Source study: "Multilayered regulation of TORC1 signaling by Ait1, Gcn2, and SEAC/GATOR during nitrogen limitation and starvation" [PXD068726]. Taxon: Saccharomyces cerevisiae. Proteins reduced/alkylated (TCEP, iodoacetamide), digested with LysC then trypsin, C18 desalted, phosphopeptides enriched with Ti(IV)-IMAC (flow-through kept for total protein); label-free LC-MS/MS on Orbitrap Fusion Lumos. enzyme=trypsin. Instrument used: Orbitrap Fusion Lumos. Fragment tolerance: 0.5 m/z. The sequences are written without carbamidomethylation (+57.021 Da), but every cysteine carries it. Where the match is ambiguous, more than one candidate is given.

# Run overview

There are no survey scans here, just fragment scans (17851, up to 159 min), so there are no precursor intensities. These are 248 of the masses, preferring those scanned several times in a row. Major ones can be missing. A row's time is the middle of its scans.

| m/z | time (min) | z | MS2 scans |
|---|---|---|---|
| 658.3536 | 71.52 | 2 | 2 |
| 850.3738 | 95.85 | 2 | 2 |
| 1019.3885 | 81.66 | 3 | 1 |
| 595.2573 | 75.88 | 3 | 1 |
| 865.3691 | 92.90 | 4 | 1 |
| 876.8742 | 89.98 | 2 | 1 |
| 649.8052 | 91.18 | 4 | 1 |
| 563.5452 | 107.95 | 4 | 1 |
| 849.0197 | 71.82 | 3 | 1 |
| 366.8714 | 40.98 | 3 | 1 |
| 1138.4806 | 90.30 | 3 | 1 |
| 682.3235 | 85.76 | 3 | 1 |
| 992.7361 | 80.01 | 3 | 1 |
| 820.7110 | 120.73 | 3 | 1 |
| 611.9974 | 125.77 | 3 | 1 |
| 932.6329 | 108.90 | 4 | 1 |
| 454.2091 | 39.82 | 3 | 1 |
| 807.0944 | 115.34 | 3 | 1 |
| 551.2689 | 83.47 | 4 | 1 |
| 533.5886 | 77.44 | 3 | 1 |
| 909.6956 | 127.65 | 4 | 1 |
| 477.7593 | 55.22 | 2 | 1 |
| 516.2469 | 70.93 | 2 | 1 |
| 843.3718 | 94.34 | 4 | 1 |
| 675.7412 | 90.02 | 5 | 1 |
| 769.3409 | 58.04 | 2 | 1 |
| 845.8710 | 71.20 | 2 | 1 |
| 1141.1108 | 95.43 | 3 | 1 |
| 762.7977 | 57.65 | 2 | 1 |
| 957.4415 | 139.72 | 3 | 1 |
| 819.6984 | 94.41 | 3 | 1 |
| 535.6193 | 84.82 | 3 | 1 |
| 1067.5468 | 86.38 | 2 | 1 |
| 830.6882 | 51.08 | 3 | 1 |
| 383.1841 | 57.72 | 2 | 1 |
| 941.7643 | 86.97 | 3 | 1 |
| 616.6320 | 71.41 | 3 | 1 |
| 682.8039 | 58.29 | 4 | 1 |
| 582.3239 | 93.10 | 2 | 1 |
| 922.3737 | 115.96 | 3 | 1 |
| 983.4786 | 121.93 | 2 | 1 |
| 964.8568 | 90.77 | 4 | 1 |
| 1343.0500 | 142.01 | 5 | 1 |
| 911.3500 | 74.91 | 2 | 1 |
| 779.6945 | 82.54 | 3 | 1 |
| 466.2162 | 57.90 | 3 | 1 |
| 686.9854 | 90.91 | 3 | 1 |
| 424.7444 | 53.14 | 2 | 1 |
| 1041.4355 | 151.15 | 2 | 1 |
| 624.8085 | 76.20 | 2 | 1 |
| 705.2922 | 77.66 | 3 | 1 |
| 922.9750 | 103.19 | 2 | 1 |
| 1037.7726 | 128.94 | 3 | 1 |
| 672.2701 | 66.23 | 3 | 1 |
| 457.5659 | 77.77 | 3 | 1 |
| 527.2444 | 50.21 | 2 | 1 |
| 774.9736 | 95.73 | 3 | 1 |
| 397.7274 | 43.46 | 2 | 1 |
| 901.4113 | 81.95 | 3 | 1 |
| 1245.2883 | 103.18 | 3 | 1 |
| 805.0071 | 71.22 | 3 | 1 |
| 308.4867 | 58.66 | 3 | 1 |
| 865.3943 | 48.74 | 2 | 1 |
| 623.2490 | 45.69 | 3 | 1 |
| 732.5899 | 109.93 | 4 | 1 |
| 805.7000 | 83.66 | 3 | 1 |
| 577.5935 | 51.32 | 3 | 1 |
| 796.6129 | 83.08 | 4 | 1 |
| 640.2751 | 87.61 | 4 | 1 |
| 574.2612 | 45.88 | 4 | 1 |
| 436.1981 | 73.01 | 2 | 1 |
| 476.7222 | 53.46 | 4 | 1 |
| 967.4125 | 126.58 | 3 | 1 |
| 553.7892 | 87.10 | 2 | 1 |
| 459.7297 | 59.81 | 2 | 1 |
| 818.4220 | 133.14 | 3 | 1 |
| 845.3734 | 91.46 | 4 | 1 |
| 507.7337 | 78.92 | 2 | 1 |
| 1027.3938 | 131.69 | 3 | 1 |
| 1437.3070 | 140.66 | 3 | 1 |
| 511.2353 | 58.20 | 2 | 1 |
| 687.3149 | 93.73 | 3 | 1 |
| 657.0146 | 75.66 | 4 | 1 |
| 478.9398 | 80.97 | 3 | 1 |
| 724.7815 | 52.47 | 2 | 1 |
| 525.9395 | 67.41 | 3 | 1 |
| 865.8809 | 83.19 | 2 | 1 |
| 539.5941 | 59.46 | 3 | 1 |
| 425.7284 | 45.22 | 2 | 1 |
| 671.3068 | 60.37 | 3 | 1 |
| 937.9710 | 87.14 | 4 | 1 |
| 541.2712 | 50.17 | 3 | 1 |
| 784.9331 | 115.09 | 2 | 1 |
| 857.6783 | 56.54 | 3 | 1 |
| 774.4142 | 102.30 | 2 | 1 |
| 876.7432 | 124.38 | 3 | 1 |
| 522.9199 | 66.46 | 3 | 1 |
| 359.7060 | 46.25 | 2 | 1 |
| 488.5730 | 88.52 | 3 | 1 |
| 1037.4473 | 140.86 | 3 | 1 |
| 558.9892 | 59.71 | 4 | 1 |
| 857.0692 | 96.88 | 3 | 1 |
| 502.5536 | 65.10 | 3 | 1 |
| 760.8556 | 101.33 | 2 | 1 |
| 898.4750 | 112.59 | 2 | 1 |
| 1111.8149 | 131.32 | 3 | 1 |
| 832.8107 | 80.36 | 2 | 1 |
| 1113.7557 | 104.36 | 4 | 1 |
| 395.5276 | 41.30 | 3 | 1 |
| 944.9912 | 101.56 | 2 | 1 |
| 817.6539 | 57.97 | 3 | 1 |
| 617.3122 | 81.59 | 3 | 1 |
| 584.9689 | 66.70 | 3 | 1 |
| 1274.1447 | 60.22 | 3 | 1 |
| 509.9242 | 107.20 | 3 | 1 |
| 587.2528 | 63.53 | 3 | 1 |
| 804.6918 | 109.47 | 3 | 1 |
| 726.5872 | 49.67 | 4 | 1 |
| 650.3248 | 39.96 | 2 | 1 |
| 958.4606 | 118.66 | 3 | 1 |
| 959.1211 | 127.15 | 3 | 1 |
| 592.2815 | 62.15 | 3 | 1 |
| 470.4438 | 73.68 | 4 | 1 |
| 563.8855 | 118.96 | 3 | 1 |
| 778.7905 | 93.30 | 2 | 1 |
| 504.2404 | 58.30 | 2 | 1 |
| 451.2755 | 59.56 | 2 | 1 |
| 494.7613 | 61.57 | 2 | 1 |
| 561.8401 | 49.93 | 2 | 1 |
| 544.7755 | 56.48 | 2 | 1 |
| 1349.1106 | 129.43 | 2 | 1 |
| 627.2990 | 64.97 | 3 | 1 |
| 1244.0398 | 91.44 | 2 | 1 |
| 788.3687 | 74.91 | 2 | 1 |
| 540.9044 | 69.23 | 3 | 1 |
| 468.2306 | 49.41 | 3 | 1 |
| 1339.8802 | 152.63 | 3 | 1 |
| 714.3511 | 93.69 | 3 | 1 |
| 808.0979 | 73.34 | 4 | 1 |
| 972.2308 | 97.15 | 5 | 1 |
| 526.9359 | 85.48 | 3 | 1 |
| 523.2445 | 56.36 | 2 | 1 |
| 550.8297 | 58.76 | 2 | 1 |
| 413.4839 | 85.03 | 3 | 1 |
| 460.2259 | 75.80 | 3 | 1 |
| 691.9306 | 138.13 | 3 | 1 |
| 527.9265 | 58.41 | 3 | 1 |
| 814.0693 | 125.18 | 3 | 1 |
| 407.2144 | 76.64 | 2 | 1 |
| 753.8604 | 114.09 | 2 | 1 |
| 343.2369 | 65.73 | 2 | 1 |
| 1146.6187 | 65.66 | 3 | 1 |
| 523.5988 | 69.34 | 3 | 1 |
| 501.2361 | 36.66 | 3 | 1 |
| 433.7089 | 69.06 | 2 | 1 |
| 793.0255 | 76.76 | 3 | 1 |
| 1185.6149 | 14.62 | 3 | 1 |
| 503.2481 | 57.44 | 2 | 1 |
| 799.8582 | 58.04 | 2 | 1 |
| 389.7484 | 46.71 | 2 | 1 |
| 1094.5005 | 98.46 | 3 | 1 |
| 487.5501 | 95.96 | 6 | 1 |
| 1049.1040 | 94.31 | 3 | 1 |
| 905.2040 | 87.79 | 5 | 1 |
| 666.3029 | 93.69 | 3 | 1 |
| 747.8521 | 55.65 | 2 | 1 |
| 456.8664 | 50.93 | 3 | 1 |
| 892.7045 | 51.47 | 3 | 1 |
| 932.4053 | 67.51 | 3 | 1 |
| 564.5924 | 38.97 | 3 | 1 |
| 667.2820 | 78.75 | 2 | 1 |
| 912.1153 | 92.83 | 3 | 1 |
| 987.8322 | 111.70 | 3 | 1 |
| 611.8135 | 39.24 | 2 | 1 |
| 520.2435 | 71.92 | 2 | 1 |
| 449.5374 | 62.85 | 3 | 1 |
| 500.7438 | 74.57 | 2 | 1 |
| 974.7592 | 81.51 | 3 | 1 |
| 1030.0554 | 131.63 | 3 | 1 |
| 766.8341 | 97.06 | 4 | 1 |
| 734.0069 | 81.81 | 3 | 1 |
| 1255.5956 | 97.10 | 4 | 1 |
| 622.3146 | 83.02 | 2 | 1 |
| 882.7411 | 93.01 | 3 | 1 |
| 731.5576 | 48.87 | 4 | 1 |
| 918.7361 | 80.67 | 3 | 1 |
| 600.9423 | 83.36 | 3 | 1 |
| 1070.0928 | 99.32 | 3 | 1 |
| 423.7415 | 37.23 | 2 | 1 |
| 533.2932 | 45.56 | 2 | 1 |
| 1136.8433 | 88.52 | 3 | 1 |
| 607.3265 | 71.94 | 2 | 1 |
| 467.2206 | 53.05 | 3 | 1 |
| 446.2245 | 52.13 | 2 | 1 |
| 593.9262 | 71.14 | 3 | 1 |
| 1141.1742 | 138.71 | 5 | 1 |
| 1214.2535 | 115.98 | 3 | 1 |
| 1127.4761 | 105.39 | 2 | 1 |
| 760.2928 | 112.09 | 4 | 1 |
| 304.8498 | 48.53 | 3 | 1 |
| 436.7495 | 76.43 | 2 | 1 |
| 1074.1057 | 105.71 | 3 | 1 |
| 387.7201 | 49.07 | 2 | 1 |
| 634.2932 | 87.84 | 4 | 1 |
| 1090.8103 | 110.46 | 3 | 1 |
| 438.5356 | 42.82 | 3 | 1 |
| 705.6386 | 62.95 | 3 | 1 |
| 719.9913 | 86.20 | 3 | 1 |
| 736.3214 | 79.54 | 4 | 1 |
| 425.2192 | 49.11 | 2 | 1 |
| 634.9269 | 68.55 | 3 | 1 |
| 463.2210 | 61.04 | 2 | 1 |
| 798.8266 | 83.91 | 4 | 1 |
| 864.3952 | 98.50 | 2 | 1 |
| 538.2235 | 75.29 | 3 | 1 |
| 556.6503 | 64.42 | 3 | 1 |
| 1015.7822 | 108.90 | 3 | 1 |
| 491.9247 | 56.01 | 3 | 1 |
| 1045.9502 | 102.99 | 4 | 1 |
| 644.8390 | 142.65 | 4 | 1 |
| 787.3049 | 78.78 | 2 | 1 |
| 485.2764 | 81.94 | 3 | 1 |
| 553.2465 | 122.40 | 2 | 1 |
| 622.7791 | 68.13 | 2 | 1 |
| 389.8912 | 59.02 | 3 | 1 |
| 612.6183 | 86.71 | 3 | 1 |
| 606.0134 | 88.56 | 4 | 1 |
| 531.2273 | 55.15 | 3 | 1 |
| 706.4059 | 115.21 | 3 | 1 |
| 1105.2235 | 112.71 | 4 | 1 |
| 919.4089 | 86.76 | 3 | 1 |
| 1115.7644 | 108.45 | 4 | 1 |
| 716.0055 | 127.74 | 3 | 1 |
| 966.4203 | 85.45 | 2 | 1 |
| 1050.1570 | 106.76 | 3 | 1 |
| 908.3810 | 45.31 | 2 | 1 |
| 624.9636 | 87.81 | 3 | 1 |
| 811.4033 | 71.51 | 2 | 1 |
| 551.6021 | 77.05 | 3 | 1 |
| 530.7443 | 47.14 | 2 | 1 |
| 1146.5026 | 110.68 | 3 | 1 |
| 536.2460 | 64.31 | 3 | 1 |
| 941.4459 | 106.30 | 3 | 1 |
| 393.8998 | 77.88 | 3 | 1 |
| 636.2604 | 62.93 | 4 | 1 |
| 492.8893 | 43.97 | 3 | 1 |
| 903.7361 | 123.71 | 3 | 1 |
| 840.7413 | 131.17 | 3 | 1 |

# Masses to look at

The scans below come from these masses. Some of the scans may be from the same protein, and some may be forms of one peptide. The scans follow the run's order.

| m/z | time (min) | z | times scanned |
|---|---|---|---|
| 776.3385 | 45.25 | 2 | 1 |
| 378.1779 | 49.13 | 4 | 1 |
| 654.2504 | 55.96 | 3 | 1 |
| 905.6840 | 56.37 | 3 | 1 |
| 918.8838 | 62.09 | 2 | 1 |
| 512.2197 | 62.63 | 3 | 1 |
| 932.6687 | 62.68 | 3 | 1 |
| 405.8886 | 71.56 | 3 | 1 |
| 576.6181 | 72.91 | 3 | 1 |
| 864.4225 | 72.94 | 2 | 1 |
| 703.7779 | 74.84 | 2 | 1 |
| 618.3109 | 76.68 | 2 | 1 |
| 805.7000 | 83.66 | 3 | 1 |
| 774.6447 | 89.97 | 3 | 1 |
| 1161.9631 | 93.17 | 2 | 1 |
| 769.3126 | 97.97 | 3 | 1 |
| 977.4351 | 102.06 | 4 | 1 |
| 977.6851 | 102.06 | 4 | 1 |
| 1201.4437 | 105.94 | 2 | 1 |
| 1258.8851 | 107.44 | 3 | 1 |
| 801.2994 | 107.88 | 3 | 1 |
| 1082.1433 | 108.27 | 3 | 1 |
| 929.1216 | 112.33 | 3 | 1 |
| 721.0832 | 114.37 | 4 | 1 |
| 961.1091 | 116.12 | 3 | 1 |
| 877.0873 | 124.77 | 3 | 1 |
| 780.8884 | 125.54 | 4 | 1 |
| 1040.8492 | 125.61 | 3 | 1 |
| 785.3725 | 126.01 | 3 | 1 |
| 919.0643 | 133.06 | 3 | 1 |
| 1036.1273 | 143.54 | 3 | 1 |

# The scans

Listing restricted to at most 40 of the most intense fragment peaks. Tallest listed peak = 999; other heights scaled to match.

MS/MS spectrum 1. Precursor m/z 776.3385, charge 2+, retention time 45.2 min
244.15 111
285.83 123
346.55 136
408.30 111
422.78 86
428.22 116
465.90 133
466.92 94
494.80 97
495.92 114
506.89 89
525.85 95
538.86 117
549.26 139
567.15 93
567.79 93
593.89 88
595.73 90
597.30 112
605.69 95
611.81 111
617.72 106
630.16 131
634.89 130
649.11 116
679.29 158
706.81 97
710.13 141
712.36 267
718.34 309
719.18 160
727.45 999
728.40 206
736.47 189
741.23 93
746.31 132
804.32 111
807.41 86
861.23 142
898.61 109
Best hit: RSS[Phospho]QTSNNSFTSR, 15% / SSQTS[Phospho]NNSFTSRR, 10% / SSQTSNNS[Phospho]FTSRR, 10% / SSQTSNNSFTS[Phospho]RR, 5% / something unlisted, 60%
Fragment matches (first sequence): precursor-H3PO4++ at 727.45; y5 at 597.30; b2 at 244.15; y7-H2O at 807.41

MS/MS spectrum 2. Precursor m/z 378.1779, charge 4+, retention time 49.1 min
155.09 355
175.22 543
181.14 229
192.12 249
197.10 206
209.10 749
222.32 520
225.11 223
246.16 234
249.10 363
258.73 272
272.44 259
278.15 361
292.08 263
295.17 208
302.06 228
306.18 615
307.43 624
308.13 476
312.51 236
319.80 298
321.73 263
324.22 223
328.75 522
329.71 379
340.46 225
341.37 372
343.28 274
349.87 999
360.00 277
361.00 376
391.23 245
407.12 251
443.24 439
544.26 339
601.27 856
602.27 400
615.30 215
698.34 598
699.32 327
Best hit: AHSIS[Phospho]HVPGTHMR, 65% / AHS[Phospho]ISHVPGTHMR, 30%
Too few site-determining ions to place the modification firmly.
Fragment matches (first sequence): y6++ at 349.87; y5 at 601.27; b2 at 209.10; y2 at 306.18; y6 at 698.34; y1 at 175.22; b6-H3PO4++ at 308.13; y3 at 443.24; y5 iso1 at 602.27; b3-H2O at 278.15; y4 at 544.26; y6 iso1 at 699.32; b7++ at 407.12; b4-H2O at 391.23; a2 at 181.14; b6-H3PO4 at 615.30

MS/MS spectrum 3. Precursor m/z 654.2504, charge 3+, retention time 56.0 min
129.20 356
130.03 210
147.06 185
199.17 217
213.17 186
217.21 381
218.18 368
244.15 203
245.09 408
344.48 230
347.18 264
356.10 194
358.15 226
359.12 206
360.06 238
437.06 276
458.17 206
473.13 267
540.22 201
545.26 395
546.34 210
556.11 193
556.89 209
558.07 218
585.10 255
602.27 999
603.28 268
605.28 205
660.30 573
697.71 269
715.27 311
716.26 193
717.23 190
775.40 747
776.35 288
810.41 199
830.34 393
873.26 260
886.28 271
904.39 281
Best hit: GGKDDEIDEEDDS[Phospho]EEAK, 99%
Fragment matches: b6 or b11++ at 602.27; b8 at 830.34; y2 at 218.18; b7 at 715.27; b5 at 473.13; y3 at 347.18; y7 at 873.26; b4 at 358.15; y4-H2O at 458.17; y1 at 147.06

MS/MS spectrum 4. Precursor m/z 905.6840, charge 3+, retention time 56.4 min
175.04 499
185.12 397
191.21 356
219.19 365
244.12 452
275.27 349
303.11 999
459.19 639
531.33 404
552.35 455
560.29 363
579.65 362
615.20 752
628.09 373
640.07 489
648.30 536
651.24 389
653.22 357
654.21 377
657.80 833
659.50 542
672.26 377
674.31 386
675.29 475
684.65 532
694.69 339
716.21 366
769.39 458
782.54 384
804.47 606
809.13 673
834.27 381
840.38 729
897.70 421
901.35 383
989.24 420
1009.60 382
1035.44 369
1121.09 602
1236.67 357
Best hit: MSACNSNENNENDDSDDENTGVQR, 90%
Fragment matches: y2 at 303.11; y4 at 459.19; y1 at 175.04; b6 at 651.24; y6 at 674.31; y5 at 560.29

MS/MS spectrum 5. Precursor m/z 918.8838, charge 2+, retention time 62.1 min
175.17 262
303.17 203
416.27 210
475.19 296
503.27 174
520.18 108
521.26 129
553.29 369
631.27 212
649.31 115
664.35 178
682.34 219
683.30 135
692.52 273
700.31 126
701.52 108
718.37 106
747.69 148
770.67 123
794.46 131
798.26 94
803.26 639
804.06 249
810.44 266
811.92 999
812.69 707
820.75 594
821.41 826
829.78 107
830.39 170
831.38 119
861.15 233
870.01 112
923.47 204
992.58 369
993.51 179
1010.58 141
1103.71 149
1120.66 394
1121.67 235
Best hit: EQGS[Phospho]HQS[Phospho]LQEHLQR, 99%
Fragment matches: y9-H3PO4 at 1120.66; y4 at 553.29; y8-H3PO4 at 992.58; y6 at 810.44; y1 at 175.17; y9-H3PO4 iso1 at 1121.67; y5 at 682.34; y3 at 416.27; y7 at 923.47; y2 at 303.17; y8-H3PO4 iso1 at 993.51; y5-H2O at 664.35; b5-H3PO4 at 521.26; b6-H3PO4 at 649.31; precursor-H3PO4++ at 870.01

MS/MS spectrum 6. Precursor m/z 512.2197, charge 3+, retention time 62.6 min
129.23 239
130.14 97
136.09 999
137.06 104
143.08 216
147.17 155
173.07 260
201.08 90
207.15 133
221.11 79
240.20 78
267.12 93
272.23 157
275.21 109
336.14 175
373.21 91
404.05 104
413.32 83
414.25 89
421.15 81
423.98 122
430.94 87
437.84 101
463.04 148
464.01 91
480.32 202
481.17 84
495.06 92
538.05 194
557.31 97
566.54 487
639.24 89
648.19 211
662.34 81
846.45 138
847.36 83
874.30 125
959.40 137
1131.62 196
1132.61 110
Best hit: AAYGDIS[Phospho]DEEEKK, 99%
Fragment matches: imm Y at 136.09; b10++ at 566.54; b2 at 143.08; b10 or y10-H3PO4 at 1131.62; y9-H3PO4++ at 538.05; y1 at 147.17; y7-H3PO4 at 846.45; y8-H3PO4 at 959.40; y7-H3PO4++ at 423.98; y2 at 275.21; y3 at 404.05; b10-H2O++ at 557.31; y4++ at 267.12; y7-H3PO4 iso1 at 847.36; y5 at 662.34

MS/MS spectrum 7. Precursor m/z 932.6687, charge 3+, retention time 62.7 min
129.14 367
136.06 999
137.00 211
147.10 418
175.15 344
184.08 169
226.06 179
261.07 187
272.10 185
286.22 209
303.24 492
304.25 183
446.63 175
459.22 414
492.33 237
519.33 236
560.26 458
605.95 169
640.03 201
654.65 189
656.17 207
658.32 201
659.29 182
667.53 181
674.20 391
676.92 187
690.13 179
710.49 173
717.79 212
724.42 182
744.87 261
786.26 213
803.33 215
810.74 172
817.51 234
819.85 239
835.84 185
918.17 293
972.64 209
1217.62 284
Best hit: MS[Phospho]ACNSNENNEN[Deamidated]DDSDDENTGVQR, 15% / MS[Phospho]ACNSNENN[Deamidated]ENDDSDDENTGVQR, 15% / MS[Phospho]ACN[Deamidated]SNENNENDDSDDENTGVQR, 15% / MS[Phospho]ACNSNEN[Deamidated]NENDDSDDENTGVQR, 15% / something unlisted, 40%
Fragment matches (first sequence): y2 at 303.24; y5 at 560.26; y4 at 459.22; y6 at 674.20; y1 at 175.15; y8 at 918.17; y7 at 803.33; y7-NH3 at 786.26; b3-H3PO4 at 272.10

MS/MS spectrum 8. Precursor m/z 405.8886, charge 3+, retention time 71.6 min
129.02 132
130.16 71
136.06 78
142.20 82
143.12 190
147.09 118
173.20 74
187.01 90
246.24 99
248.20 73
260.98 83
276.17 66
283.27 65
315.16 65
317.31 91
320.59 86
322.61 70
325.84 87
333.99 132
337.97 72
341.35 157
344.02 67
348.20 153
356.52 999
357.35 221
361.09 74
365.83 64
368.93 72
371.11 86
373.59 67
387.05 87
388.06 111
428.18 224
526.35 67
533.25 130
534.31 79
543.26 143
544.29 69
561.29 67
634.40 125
Best hit: no reliable match

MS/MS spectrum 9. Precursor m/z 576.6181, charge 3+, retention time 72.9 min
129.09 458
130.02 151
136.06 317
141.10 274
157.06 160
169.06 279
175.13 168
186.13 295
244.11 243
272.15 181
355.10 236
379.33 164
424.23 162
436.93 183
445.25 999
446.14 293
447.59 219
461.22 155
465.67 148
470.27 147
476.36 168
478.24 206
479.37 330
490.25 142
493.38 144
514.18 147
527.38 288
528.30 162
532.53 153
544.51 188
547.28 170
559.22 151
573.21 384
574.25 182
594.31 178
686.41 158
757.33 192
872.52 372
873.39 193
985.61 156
Best hit: ANS[Phospho]STTTLDAIKPNSK, 40% / ANSS[Phospho]TTTLDAIKPNSK, 40% / ANSST[Phospho]TTLDAIKPNSK, 15%
Too few site-determining ions to place the modification firmly.
Fragment matches (first sequence): y4 at 445.25; y1-H2O at 129.09; y5 at 573.21; y8 at 872.52; b2 at 186.13; y4 iso1 at 446.14; b2-NH3 at 169.06; y7 at 757.33; y8++ at 436.93; y5 iso1 at 574.25; y11++ at 594.31; y7++ at 379.33; y6 at 686.41; y9 at 985.61; y9++ at 493.38

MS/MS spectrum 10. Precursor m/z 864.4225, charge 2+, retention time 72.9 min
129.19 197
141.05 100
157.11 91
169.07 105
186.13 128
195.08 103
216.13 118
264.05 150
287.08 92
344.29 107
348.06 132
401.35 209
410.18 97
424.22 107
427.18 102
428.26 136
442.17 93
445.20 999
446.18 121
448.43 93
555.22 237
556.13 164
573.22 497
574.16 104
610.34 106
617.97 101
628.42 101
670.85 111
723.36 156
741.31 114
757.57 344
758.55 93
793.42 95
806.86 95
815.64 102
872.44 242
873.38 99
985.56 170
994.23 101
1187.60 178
Best hit: ANS[Phospho]STTTLDAIKPNSK, 40% / ANSST[Phospho]TTLDAIKPNSK, 25% / ANSS[Phospho]TTTLDAIKPNSK, 25%
Too few site-determining ions to place the modification firmly.
Fragment matches (first sequence): y4 at 445.20; y5 at 573.22; y7 at 757.57; y8 at 872.44; y5-H2O at 555.22; y1-H2O at 129.19; y11 at 1187.60; y9 at 985.56; y3 at 348.06; b2 at 186.13; y4 iso1 at 446.18; y2-H2O at 216.13; b2-NH3 at 169.07; y5 iso1 at 574.16; y4-H2O at 427.18; precursor-H3PO4++ at 815.64; y7 iso1 at 758.55

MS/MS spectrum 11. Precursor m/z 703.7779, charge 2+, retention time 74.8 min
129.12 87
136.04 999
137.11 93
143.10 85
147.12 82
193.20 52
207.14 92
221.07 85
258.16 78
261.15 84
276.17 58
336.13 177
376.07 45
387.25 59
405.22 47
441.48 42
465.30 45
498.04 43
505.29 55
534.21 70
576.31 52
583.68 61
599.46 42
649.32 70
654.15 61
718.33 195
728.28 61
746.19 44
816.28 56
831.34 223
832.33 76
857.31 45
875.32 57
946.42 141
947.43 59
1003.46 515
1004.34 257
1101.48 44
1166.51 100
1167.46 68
Compared with scan 6, the neutral mass is about 128.10 Da lighter. Shared peaks include that scan's b2 and y1. Shifted by that mass: that scan's y3 to 276.17 (y2 here), y5 to 534.21 (y4 here).
Best hit: AAYGDIS[Phospho]DEEEK, 99%
Fragment matches: imm Y at 136.04; y9-H3PO4 at 1003.46; y9-H3PO4 iso1 at 1004.34; y7-H3PO4 at 831.34; y6-H3PO4 at 718.33; y8-H3PO4 at 946.42; y10-H3PO4 at 1166.51; y1-H2O at 129.12; b2 at 143.10; y1 at 147.12; y2-H2O at 258.16; y7-H3PO4 iso1 at 832.33; y5 at 649.32; y4 at 534.21; y10-H3PO4 iso1 at 1167.46; y10-H3PO4++ at 583.68; y3-H2O at 387.25; y8-H3PO4 iso1 at 947.43; y2 at 276.17; y6 at 816.28; y3 at 405.22; y7++ at 465.30; y9 at 1101.48

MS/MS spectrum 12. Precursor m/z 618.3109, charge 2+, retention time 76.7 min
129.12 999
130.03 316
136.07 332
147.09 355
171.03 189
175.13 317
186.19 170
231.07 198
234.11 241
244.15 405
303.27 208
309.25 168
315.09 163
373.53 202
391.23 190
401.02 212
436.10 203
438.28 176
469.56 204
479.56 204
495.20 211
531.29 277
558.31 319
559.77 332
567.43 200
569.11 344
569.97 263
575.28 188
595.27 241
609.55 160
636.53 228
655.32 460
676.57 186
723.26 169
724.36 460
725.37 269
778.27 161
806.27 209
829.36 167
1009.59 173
Best hit: KDGLPS[Phospho]PNLSK, 99%
Fragment matches: y1-H2O at 129.12; y7-H3PO4 at 724.36; b2 at 244.15; y1 at 147.09; precursor-H3PO4++ at 569.11; y5 at 558.31; y2 at 234.11; y10-H3PO4 at 1009.59; precursor-H2O++ at 609.55

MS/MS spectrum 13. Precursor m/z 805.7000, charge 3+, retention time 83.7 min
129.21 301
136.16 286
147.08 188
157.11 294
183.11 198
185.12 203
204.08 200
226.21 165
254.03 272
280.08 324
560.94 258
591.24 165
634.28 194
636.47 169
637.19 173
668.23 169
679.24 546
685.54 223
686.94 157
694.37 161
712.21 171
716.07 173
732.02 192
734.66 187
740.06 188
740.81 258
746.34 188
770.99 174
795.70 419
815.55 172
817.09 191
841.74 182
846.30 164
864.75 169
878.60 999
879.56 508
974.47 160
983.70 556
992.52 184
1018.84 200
Best hit: unassigned

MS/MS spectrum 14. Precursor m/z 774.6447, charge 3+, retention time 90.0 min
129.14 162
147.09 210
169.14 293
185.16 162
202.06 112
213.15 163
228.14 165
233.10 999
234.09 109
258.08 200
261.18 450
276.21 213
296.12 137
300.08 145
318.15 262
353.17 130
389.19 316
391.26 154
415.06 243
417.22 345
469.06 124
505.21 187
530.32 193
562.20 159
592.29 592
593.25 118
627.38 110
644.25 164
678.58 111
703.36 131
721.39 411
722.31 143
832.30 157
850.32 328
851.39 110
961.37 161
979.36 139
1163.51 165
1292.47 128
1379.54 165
Best hit: M[Oxidation]IGVLNNSSES[Phospho]DEEESNDEK, 45% / M[Oxidation]IGVLNNSS[Phospho]ESDEEESNDEK, 30% / M[Oxidation]IGVLNNS[Phospho]SESDEEESNDEK, 20%
Too few site-determining ions to place the modification firmly.
Fragment matches (first sequence): a2 at 233.10; y5 at 592.29; b2 at 261.18; y6 at 721.39; b4 at 417.22; y7 at 850.32; a4 at 389.19; b3 at 318.15; y2 at 276.21; y1 at 147.09; y2-H2O at 258.08; b5 at 530.32; y4 at 505.21; y10-H3PO4 at 1163.51; y12-H3PO4 at 1379.54; b6 at 644.25; y1-H2O at 129.14; y8-H2O at 961.37; y7-H2O at 832.30; y3 at 391.26; b3-H2O at 300.08; y6 iso1 at 722.31; y8 at 979.36; y6-H2O at 703.36; y11-H3PO4 at 1292.47; y5 iso1 at 593.25; y7 iso1 at 851.39; b6-NH3 at 627.38

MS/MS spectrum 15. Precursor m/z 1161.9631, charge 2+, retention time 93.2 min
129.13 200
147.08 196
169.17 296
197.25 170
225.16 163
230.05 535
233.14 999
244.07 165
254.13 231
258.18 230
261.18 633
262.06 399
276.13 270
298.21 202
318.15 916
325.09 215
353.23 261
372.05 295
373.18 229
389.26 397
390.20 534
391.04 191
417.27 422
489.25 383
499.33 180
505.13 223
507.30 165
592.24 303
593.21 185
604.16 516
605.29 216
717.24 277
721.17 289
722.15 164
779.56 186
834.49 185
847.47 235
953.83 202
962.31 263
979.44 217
Best hit: M[Oxidation]IGVLNNSSES[Phospho]DEEESNDEK via the M+1 peak, 45% / M[Oxidation]IGVLNNSS[Phospho]ESDEEESNDEK via the M+1 peak, 35% / M[Oxidation]IGVLNNS[Phospho]SESDEEESNDEK via the M+1 peak, 20%
Too few site-determining ions to place the modification firmly.
Fragment matches (first sequence): a2 at 233.14; b3 at 318.15; b2 at 261.18; b4 at 417.27; a4 at 389.26; y5 at 592.24; y6 at 721.17; y2 at 276.13; y8-NH3 at 962.31; y2-H2O at 258.18; y4 at 505.13; y8 at 979.44; y16++ or y17-H3PO4++ at 953.83; y1-H2O at 129.13; y1 at 147.08; y6 iso1 at 722.15

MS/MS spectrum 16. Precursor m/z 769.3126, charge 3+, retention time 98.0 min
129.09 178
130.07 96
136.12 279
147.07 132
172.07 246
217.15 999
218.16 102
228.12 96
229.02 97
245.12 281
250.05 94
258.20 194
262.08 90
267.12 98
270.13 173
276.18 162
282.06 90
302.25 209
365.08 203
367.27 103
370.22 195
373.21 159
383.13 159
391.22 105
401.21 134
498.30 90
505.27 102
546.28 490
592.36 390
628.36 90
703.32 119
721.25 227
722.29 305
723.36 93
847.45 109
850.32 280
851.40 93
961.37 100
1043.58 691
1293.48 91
Best hit: MIGVLNNSSES[Phospho]DEEESNDEK, 35% / MIGVLNNS[Phospho]SESDEEESNDEK, 30% / MIGVLNNSS[Phospho]ESDEEESNDEK, 30%
Too few site-determining ions to place the modification firmly.
Fragment matches (first sequence): a2 at 217.15; y5 at 592.36; b2 at 245.12; y7 at 850.32; y6 at 721.25; b3 at 302.25; y1-H2O at 129.09; y2 at 276.18; y3-H2O or a4 at 373.21; b4-H2O at 383.13; b4 at 401.21; y1 at 147.07; y6-H2O at 703.32; y3 at 391.22; y4 at 505.27; y8-H2O at 961.37; y7 iso1 at 851.40; b6 at 628.36

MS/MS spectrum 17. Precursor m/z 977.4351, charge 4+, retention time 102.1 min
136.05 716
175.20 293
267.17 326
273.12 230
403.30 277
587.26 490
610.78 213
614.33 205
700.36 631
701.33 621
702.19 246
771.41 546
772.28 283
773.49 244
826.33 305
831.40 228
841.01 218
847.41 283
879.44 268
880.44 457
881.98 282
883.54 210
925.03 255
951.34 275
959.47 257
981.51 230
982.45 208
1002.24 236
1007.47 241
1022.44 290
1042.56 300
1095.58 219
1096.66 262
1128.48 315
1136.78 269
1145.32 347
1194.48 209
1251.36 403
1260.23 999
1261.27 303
Best hit: VRDNESYSATNNNNLLRPDDNDYNNEALS[Phospho]DIDR, 90%
Fragment matches: imm Y at 136.05; y6-H3PO4 at 700.36; y7-H3PO4 at 771.41; y5-H3PO4 at 587.26; b20++ at 1145.32; y10-H3PO4 at 1128.48; y17-H2O++ at 1042.56; y1 at 175.20; b9 at 1022.44; y7-H3PO4 iso1 at 772.28; y3 at 403.30; b8 at 951.34; y2-NH3 at 273.12; b17++ at 981.51; a10 or y9-NH3 at 1095.58; b5 at 614.33

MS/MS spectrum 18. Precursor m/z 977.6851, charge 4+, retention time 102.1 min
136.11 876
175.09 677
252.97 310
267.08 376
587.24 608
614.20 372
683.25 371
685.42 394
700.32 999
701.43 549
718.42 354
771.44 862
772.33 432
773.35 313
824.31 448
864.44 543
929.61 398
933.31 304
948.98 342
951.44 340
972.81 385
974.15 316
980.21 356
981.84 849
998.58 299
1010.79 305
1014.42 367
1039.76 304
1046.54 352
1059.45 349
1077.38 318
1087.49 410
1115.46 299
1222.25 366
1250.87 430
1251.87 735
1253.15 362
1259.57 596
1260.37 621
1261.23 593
Best hit: VRDNESYSATNNNNLLRPDDNDYNNEALS[Phospho]DIDR via the M+1 peak, 85% / something unlisted, 15%
Fragment matches: y6-H3PO4 at 700.32; imm Y at 136.11; y7-H3PO4 at 771.44; b17++ at 981.84; y1 at 175.09; y5-H3PO4 at 587.24; b22++ at 1259.57; b7 at 864.44; y7-H3PO4 iso1 at 772.33; b19++ at 1087.49; y5 at 685.42; b5 at 614.20; b8 at 951.44; y8 at 998.58; y19-H3PO4++ at 1115.46

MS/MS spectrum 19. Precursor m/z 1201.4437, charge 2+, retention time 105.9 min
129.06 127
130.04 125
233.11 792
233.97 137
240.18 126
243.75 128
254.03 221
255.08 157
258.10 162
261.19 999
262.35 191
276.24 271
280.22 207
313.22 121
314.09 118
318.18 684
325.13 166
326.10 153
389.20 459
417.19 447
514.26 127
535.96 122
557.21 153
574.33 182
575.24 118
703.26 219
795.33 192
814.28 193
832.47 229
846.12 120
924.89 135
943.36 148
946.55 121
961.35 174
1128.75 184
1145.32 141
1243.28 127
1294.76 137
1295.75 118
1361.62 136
Best hit: M[Oxidation]IGVLNNSSES[Phospho]DEEES[Phospho]NDEK, 35% / M[Oxidation]IGVLNNSS[Phospho]ESDEEES[Phospho]NDEK, 25% / M[Oxidation]IGVLNNS[Phospho]SESDEEES[Phospho]NDEK, 20% / something unlisted, 20%
Too few site-determining ions to place the modification firmly.
Fragment matches (first sequence): b2 at 261.19; a2 at 233.11; b3 at 318.18; a4 at 389.20; b4 at 417.19; y2 at 276.24; y7-H3PO4 at 832.47; y6-H3PO4 at 703.26; y5-H3PO4 at 574.33; y8-H3PO4 at 961.35; y2-H2O at 258.10; y1-H2O at 129.06; y10-H3PO4 at 1243.28

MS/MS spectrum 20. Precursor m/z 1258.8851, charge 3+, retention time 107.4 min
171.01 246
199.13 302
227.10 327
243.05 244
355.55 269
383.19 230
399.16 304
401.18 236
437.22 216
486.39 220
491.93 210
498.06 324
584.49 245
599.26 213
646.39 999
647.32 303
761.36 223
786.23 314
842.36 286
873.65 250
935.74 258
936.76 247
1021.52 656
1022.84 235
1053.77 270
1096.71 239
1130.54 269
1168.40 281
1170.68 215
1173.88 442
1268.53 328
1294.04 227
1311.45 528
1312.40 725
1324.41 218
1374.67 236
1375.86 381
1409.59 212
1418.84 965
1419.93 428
Best hit: VAS[Phospho]EETLESQSSTSSMGIRPESSFNYEDASNQAR, 30% / VASEET[Phospho]LESQSSTSSMGIRPESSFNYEDASNQAR, 15% / VASEETLES[Phospho]QSSTSSMGIRPESSFNYEDASNQAR, 10% / VASEETLESQS[Phospho]STSSMGIRPESSFNYEDASNQAR, 5% / something unlisted, 40%
Too few site-determining ions to place the modification firmly.
Fragment matches (first sequence): y6 at 646.39; y26++ at 1418.84; y24++ at 1311.45; y21++ at 1173.88; y6 iso1 at 647.32; y9 at 1053.77; b2 at 171.01; y10++ at 584.49; y7 at 761.36; b6-H3PO4 at 599.26; y26-H2O++ at 1409.59

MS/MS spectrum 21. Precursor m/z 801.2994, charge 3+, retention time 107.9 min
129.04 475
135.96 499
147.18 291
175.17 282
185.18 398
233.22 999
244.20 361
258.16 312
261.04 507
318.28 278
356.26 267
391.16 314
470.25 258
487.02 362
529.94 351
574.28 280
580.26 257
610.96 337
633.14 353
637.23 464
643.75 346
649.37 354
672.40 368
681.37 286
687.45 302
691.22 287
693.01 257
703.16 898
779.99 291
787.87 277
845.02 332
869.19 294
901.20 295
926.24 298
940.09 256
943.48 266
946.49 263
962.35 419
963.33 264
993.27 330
Best hit: M[Oxidation]IGVLNNSSES[Phospho]DEEES[Phospho]NDEK, 35% / M[Oxidation]IGVLNNSS[Phospho]ESDEEES[Phospho]NDEK, 30% / M[Oxidation]IGVLNNS[Phospho]SESDEEES[Phospho]NDEK, 20%
Too few site-determining ions to place the modification firmly.
Fragment matches (first sequence): a2 at 233.22; y6-H3PO4 at 703.16; b2 at 261.04; y1-H2O at 129.04; b12++ at 672.40; y16++ at 993.27; y3 at 391.16; y1 at 147.18; y5-H3PO4 at 574.28; b3 at 318.28

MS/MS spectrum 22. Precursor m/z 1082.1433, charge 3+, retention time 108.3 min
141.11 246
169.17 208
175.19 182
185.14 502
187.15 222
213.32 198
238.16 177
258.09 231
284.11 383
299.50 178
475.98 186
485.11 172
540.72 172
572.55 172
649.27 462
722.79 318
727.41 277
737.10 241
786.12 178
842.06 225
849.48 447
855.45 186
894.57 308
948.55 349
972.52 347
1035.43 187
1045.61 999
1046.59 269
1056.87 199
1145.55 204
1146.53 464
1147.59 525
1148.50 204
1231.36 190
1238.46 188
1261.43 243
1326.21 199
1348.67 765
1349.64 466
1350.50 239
Best hit: LVPADSDEEEYETS[Phospho]HISDTPVSLSSANDR via the M+1 peak, 40% / LVPADSDEEEYET[Phospho]SHISDTPVSLSSANDR via the M+1 peak, 15% / LVPADSDEEEY[Phospho]ETSHISDTPVSLSSANDR via the M+1 peak, 15% / LVPADS[Phospho]DEEEYETSHISDTPVSLSSANDR via the M+1 peak, 15%
Too few site-determining ions to place the modification firmly.
Fragment matches (first sequence): y10 at 1045.61; y13 at 1348.67; a2 at 185.14; y13 iso1 at 1349.64; y11 at 1146.53; y6 at 649.27; y8 at 849.48; y9 at 948.55; y10 iso1 at 1046.59; y12 at 1261.43; b2 at 213.32; y1 at 175.19; y4++ at 238.16

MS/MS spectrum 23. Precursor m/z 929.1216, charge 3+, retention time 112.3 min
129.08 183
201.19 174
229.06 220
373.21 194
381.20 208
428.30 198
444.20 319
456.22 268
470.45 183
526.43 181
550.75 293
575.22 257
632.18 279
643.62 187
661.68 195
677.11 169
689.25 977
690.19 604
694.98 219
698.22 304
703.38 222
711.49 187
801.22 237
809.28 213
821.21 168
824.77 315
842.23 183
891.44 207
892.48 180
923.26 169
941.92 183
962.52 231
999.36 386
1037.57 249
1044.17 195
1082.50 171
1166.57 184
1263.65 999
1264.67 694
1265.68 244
Best hit: RNSS[Phospho]VGKIDLGDTVPGFAAMPESAASK, 45% / RNS[Phospho]SVGKIDLGDTVPGFAAMPESAASK, 40%
Too few site-determining ions to place the modification firmly.
Fragment matches (first sequence): y13 at 1263.65; y7 at 689.25; y13 iso1 at 1264.67; b9 at 1037.57; y10 at 962.52; b13-H2O++ at 703.38; b7 or y17-H2O++ at 809.28; y9 at 891.44; y21-H2O++ at 1044.17; b7-H3PO4 at 711.49; y12 at 1166.57; b9-H3PO4++ at 470.45; y1-H2O or a1 at 129.08; precursor-H2O+++ at 923.26

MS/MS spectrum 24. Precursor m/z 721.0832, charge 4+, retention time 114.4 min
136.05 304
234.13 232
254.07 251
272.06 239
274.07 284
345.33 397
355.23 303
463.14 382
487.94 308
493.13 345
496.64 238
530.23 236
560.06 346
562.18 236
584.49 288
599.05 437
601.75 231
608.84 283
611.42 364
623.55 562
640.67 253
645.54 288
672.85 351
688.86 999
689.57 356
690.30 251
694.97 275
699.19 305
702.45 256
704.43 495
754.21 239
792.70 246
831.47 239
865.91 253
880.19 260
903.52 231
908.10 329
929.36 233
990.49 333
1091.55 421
Best hit: RNS[Phospho]S[Phospho]VGKIDLGDTVPGFAAM[Oxidation]PESAASK, 60% / RNSS[Phospho]VGKIDLGDT[Phospho]VPGFAAM[Oxidation]PESAASK, 15% / RNS[Phospho]SVGKIDLGDT[Phospho]VPGFAAM[Oxidation]PESAASK, 15%
Too few site-determining ions to place the modification firmly.
Fragment matches (first sequence): b5 at 704.43; y7++ at 345.33; y5 at 463.14; y7 at 689.57; b20-H3PO4+++ at 699.19; b2++ at 136.05; y13++ at 640.67; b2-NH3 or b4-H3PO4++ at 254.07; y14++ at 690.30; y2 at 234.13; b17-H3PO4++ at 903.52

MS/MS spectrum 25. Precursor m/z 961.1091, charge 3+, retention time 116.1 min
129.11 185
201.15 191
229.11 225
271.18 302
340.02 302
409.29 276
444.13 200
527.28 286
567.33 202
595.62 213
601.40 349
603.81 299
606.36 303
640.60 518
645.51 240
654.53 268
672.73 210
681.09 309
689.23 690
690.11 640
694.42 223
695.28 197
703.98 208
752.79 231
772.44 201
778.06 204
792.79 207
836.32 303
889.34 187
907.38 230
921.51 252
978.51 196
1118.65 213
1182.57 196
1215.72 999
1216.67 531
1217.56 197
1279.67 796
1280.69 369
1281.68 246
Best hit: RNS[Phospho]S[Phospho]VGKIDLGDTVPGFAAM[Oxidation]PESAASK, 85% / something unlisted, 15%
Fragment matches: y13 at 1279.67; y7 at 689.23; y13++ at 640.60; y13 iso1 at 1280.69; y8 at 836.32; b5-H3PO4 at 606.36; b2 at 271.18; b3-H3PO4 at 340.02; b14-H3PO4++ or b13++ at 752.79; y9 at 907.38; b11-H3PO4++ at 595.62; b14-H2O++ at 792.79; y12 at 1182.57; y10 at 978.51; b7 at 889.34; a1 or y1-H2O at 129.11

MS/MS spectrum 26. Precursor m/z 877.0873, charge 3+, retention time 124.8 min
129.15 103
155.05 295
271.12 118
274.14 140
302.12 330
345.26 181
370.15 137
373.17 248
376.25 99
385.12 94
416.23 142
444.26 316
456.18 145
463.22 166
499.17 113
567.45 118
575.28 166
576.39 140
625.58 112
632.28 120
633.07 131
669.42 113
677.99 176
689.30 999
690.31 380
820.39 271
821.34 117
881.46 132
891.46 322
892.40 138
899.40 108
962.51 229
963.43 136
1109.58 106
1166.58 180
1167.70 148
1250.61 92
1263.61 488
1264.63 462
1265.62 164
Best hit: NS[Phospho]SVGKIDLGDTVPGFAAMPESAASK, 45% / NSS[Phospho]VGKIDLGDTVPGFAAMPESAASK, 40% / something unlisted, 15%
Too few site-determining ions to place the modification firmly.
Fragment matches (first sequence): y7 at 689.30; y13 at 1263.61; y13 iso1 at 1264.63; y7 iso1 at 690.31; y9 at 891.46; y8 at 820.39; y10 at 962.51; y7++ at 345.26; y12 at 1166.58; y6-NH3 at 575.28; y5 at 463.22; y12 iso1 at 1167.70; y9 iso1 at 892.40; b4-H3PO4 at 370.15; y10 iso1 at 963.43; b8 at 881.46; y13++ at 632.28; b3-H3PO4 at 271.12; y8 iso1 at 821.34; y11 at 1109.58; y1-H2O at 129.15; y4 at 376.25; b12-NH3 at 1250.61

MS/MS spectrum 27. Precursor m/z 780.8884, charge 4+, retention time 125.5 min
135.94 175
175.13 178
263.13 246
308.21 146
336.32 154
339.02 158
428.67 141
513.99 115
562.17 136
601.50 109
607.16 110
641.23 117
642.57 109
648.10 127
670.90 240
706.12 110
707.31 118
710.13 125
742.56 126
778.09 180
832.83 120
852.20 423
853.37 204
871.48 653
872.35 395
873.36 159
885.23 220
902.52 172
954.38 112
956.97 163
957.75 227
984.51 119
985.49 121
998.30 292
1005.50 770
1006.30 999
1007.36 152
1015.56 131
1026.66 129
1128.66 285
Best hit: S[Phospho]HSTS[Phospho]PQILPPLPVGISQHLPSQQQQR, 35% / SHS[Phospho]TS[Phospho]PQILPPLPVGISQHLPSQQQQR, 20% / SHST[Phospho]S[Phospho]PQILPPLPVGISQHLPSQQQQR, 10% / S[Phospho]HS[Phospho]TSPQILPPLPVGISQHLPSQQQQR, 10% / something unlisted, 25%
Too few site-determining ions to place the modification firmly.
Fragment matches (first sequence): y18++ at 1005.50; y7 at 871.48; y15++ at 852.20; y7 iso1 at 872.35; b8 at 998.30; y18+++ at 670.90; b7 at 885.23; y1 at 175.13; y17++ at 956.97; b5-H3PO4 at 562.17; y26+++ at 985.49; y8 at 984.51

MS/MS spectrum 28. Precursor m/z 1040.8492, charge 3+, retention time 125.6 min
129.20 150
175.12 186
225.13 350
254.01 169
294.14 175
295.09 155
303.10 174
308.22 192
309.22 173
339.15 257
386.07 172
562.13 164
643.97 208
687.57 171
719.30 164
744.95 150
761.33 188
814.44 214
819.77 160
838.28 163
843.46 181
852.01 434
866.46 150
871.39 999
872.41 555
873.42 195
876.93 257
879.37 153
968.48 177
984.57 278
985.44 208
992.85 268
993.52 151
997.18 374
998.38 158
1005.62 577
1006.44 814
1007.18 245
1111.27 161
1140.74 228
Best hit: SHS[Phospho]TS[Phospho]PQILPPLPVGISQHLPSQQQQR, 55% / SHST[Phospho]S[Phospho]PQILPPLPVGISQHLPSQQQQR, 20% / SHS[Phospho]T[Phospho]SPQILPPLPVGISQHLPSQQQQR, 10% / something unlisted, 15%
Too few site-determining ions to place the modification firmly.
Fragment matches (first sequence): y7 at 871.39; y18++ at 1005.62; y7 iso1 at 872.41; y15++ at 852.01; b2 at 225.13; y8 at 984.57; y23+++ at 876.93; y8 iso1 at 985.44; y1 at 175.12; b3-H3PO4 at 294.14; y2 at 303.10; b5-H3PO4 at 562.13; b9 at 1111.27; y13-H2O++ or b20-H2O+++ at 744.95

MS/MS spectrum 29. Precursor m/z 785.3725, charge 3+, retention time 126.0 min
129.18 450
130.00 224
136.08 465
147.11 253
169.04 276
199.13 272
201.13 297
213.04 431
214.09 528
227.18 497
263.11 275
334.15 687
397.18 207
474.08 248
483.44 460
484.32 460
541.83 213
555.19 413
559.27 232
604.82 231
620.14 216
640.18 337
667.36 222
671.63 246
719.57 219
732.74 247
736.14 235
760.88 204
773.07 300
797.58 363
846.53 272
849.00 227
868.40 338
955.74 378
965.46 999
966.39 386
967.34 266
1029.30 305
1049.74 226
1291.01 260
Best hit: VNLSENT[Phospho]PEPDLPALEASYSK, 70% / VNLS[Phospho]ENTPEPDLPALEASYSK, 30%
Too few site-determining ions to place the modification firmly.
Fragment matches (first sequence): y9 at 965.46; b2 at 214.09; imm Y at 136.08; y9++ at 483.44; y1-H2O at 129.18; y5 at 555.19; y9 iso1 at 966.39; y7 at 797.58; y8 at 868.40; y3++ at 199.13; y1 at 147.11; y6-NH3 at 667.36; y3 at 397.18

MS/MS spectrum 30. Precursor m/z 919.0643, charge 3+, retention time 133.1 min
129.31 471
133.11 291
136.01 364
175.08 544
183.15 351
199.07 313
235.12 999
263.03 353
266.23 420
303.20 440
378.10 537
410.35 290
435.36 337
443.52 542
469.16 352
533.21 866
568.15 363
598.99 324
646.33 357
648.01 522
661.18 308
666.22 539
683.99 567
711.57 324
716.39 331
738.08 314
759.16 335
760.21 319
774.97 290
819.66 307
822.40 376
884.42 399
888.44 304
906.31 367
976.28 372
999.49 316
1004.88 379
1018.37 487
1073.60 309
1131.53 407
Best hit: unassigned

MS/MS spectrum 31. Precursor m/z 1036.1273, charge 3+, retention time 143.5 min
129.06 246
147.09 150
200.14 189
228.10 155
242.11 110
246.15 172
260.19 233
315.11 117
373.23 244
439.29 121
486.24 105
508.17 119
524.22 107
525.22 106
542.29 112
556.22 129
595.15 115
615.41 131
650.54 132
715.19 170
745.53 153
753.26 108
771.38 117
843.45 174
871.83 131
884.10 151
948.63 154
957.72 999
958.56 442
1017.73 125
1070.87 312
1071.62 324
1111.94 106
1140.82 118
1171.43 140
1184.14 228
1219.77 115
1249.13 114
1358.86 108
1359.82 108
Best hit: SGTSTGS[Phospho]AGT[Phospho]PEPGSGEKGDDIDLDELLLK, 45% / SGTS[Phospho]TGSAGT[Phospho]PEPGSGEKGDDIDLDELLLK, 20% / SGTST[Phospho]GSAGT[Phospho]PEPGSGEKGDDIDLDELLLK, 20% / SGT[Phospho]STGSAGT[Phospho]PEPGSGEKGDDIDLDELLLK, 5%
Too few site-determining ions to place the modification firmly.
Fragment matches (first sequence): y18++ at 957.72; y8 at 958.56; y9 at 1071.62; y20++ at 1070.87; y1-H2O at 129.06; y3 at 373.23; y2 at 260.19; y7 at 843.45; b3 at 246.15; b3-H2O at 228.10; y18-H2O++ or y27-H2O+++ at 948.63; y1 at 147.09; y5 at 615.41; y22-H3PO4++ at 1140.82; b4-H2O at 315.11; y2-H2O at 242.11; y4 at 486.24

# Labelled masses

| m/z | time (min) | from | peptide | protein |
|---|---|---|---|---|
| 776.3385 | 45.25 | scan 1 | RSS[Phospho]QTSNNSFTSR (only a guess) | - |
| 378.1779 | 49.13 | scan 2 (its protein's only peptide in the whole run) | AHSIS[Phospho]HVPGTHMR (site uncertain) | FRA1 (rests on one peptide) |
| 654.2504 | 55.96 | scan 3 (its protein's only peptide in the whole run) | GGKDDEIDEEDDS[Phospho]EEAK | DRS1 (rests on one peptide) |
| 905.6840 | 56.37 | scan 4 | MSACNSNENNENDDSDDENTGVQR | PCL6 |
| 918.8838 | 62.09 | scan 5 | EQGS[Phospho]HQS[Phospho]LQEHLQR | CBK1 |
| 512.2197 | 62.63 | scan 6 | AAYGDIS[Phospho]DEEEKK | ISW1 |
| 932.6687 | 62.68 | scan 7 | MS[Phospho]ACNSNENNEN[Deamidated]DDSDDENTGVQR (only a guess) | PCL6, if the peptide is right |
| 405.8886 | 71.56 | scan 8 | unknown | - |
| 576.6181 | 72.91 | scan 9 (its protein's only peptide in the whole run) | ANS[Phospho]STTTLDAIKPNSK (site uncertain) | YHR097C (rests on one peptide) |
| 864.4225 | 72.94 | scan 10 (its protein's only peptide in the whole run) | ANS[Phospho]STTTLDAIKPNSK (site uncertain) | YHR097C (rests on one peptide) |
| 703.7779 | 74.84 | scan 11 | AAYGDIS[Phospho]DEEEK | ISW1 |
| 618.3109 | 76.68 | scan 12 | KDGLPS[Phospho]PNLSK | RIM101 |
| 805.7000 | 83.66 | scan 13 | unknown | - |
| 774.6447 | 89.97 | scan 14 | M[Oxidation]IGVLNNSSES[Phospho]DEEESNDEK (site uncertain) | RPN13 |
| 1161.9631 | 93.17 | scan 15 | M[Oxidation]IGVLNNSSES[Phospho]DEEESNDEK via the M+1 peak (site uncertain) | RPN13 |
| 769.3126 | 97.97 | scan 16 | MIGVLNNSSES[Phospho]DEEESNDEK (site uncertain) | RPN13 |
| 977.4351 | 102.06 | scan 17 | VRDNESYSATNNNNLLRPDDNDYNNEALS[Phospho]DIDR | CRZ1 |
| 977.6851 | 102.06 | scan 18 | VRDNESYSATNNNNLLRPDDNDYNNEALS[Phospho]DIDR via the M+1 peak | CRZ1 |
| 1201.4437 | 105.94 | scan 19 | M[Oxidation]IGVLNNSSES[Phospho]DEEES[Phospho]NDEK (site uncertain) | RPN13 |
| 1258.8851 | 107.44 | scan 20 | VAS[Phospho]EETLESQSSTSSMGIRPESSFNYEDASNQAR (only a guess) | PCL6, if the peptide is right |
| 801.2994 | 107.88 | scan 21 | M[Oxidation]IGVLNNSSES[Phospho]DEEES[Phospho]NDEK (site uncertain) | RPN13 |
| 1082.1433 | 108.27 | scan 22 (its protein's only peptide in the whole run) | LVPADSDEEEYETS[Phospho]HISDTPVSLSSANDR via the M+1 peak (site uncertain) | RAD7 (rests on one peptide) |
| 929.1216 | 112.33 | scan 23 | RNSS[Phospho]VGKIDLGDTVPGFAAMPESAASK (site uncertain) | LAG1 |
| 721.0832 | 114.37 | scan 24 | RNS[Phospho]S[Phospho]VGKIDLGDTVPGFAAM[Oxidation]PESAASK (site uncertain) | LAG1 |
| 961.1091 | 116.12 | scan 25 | RNS[Phospho]S[Phospho]VGKIDLGDTVPGFAAM[Oxidation]PESAASK | LAG1 |
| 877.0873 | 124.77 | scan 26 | NS[Phospho]SVGKIDLGDTVPGFAAMPESAASK (site uncertain) | LAG1 |
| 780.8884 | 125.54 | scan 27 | S[Phospho]HSTS[Phospho]PQILPPLPVGISQHLPSQQQQR (only a guess) | RIM101, if the peptide is right |
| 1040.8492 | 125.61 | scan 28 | SHS[Phospho]TS[Phospho]PQILPPLPVGISQHLPSQQQQR (site uncertain) | RIM101 |
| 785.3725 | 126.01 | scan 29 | VNLSENT[Phospho]PEPDLPALEASYSK (site uncertain) | SMC4 |
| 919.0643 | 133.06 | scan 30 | unknown | - |
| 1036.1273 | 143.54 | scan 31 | SGTSTGS[Phospho]AGT[Phospho]PEPGSGEKGDDIDLDELLLK (site uncertain) | ISW1 |

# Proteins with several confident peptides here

- Scans 6, 11 and 31: 3 peptides of ISWI chromatin-remodeling complex ATPase ISW1 (ISW1, P38144). These scans cover residues 685-714 and 840-852 of its 1129 residues.
- Scans 12 and 28: 2 peptides of pH-response transcription factor pacC/RIM101 (RIM101, P33400). These scans cover residues 37-47 and 283-309 of its 625 residues. Scan 27 may belong here too.
- Scans 23, 24, 25 and 26: 2 peptides of Ceramide synthase LAG1 (LAG1, P38703). These scans cover residues 21-47 of its 411 residues.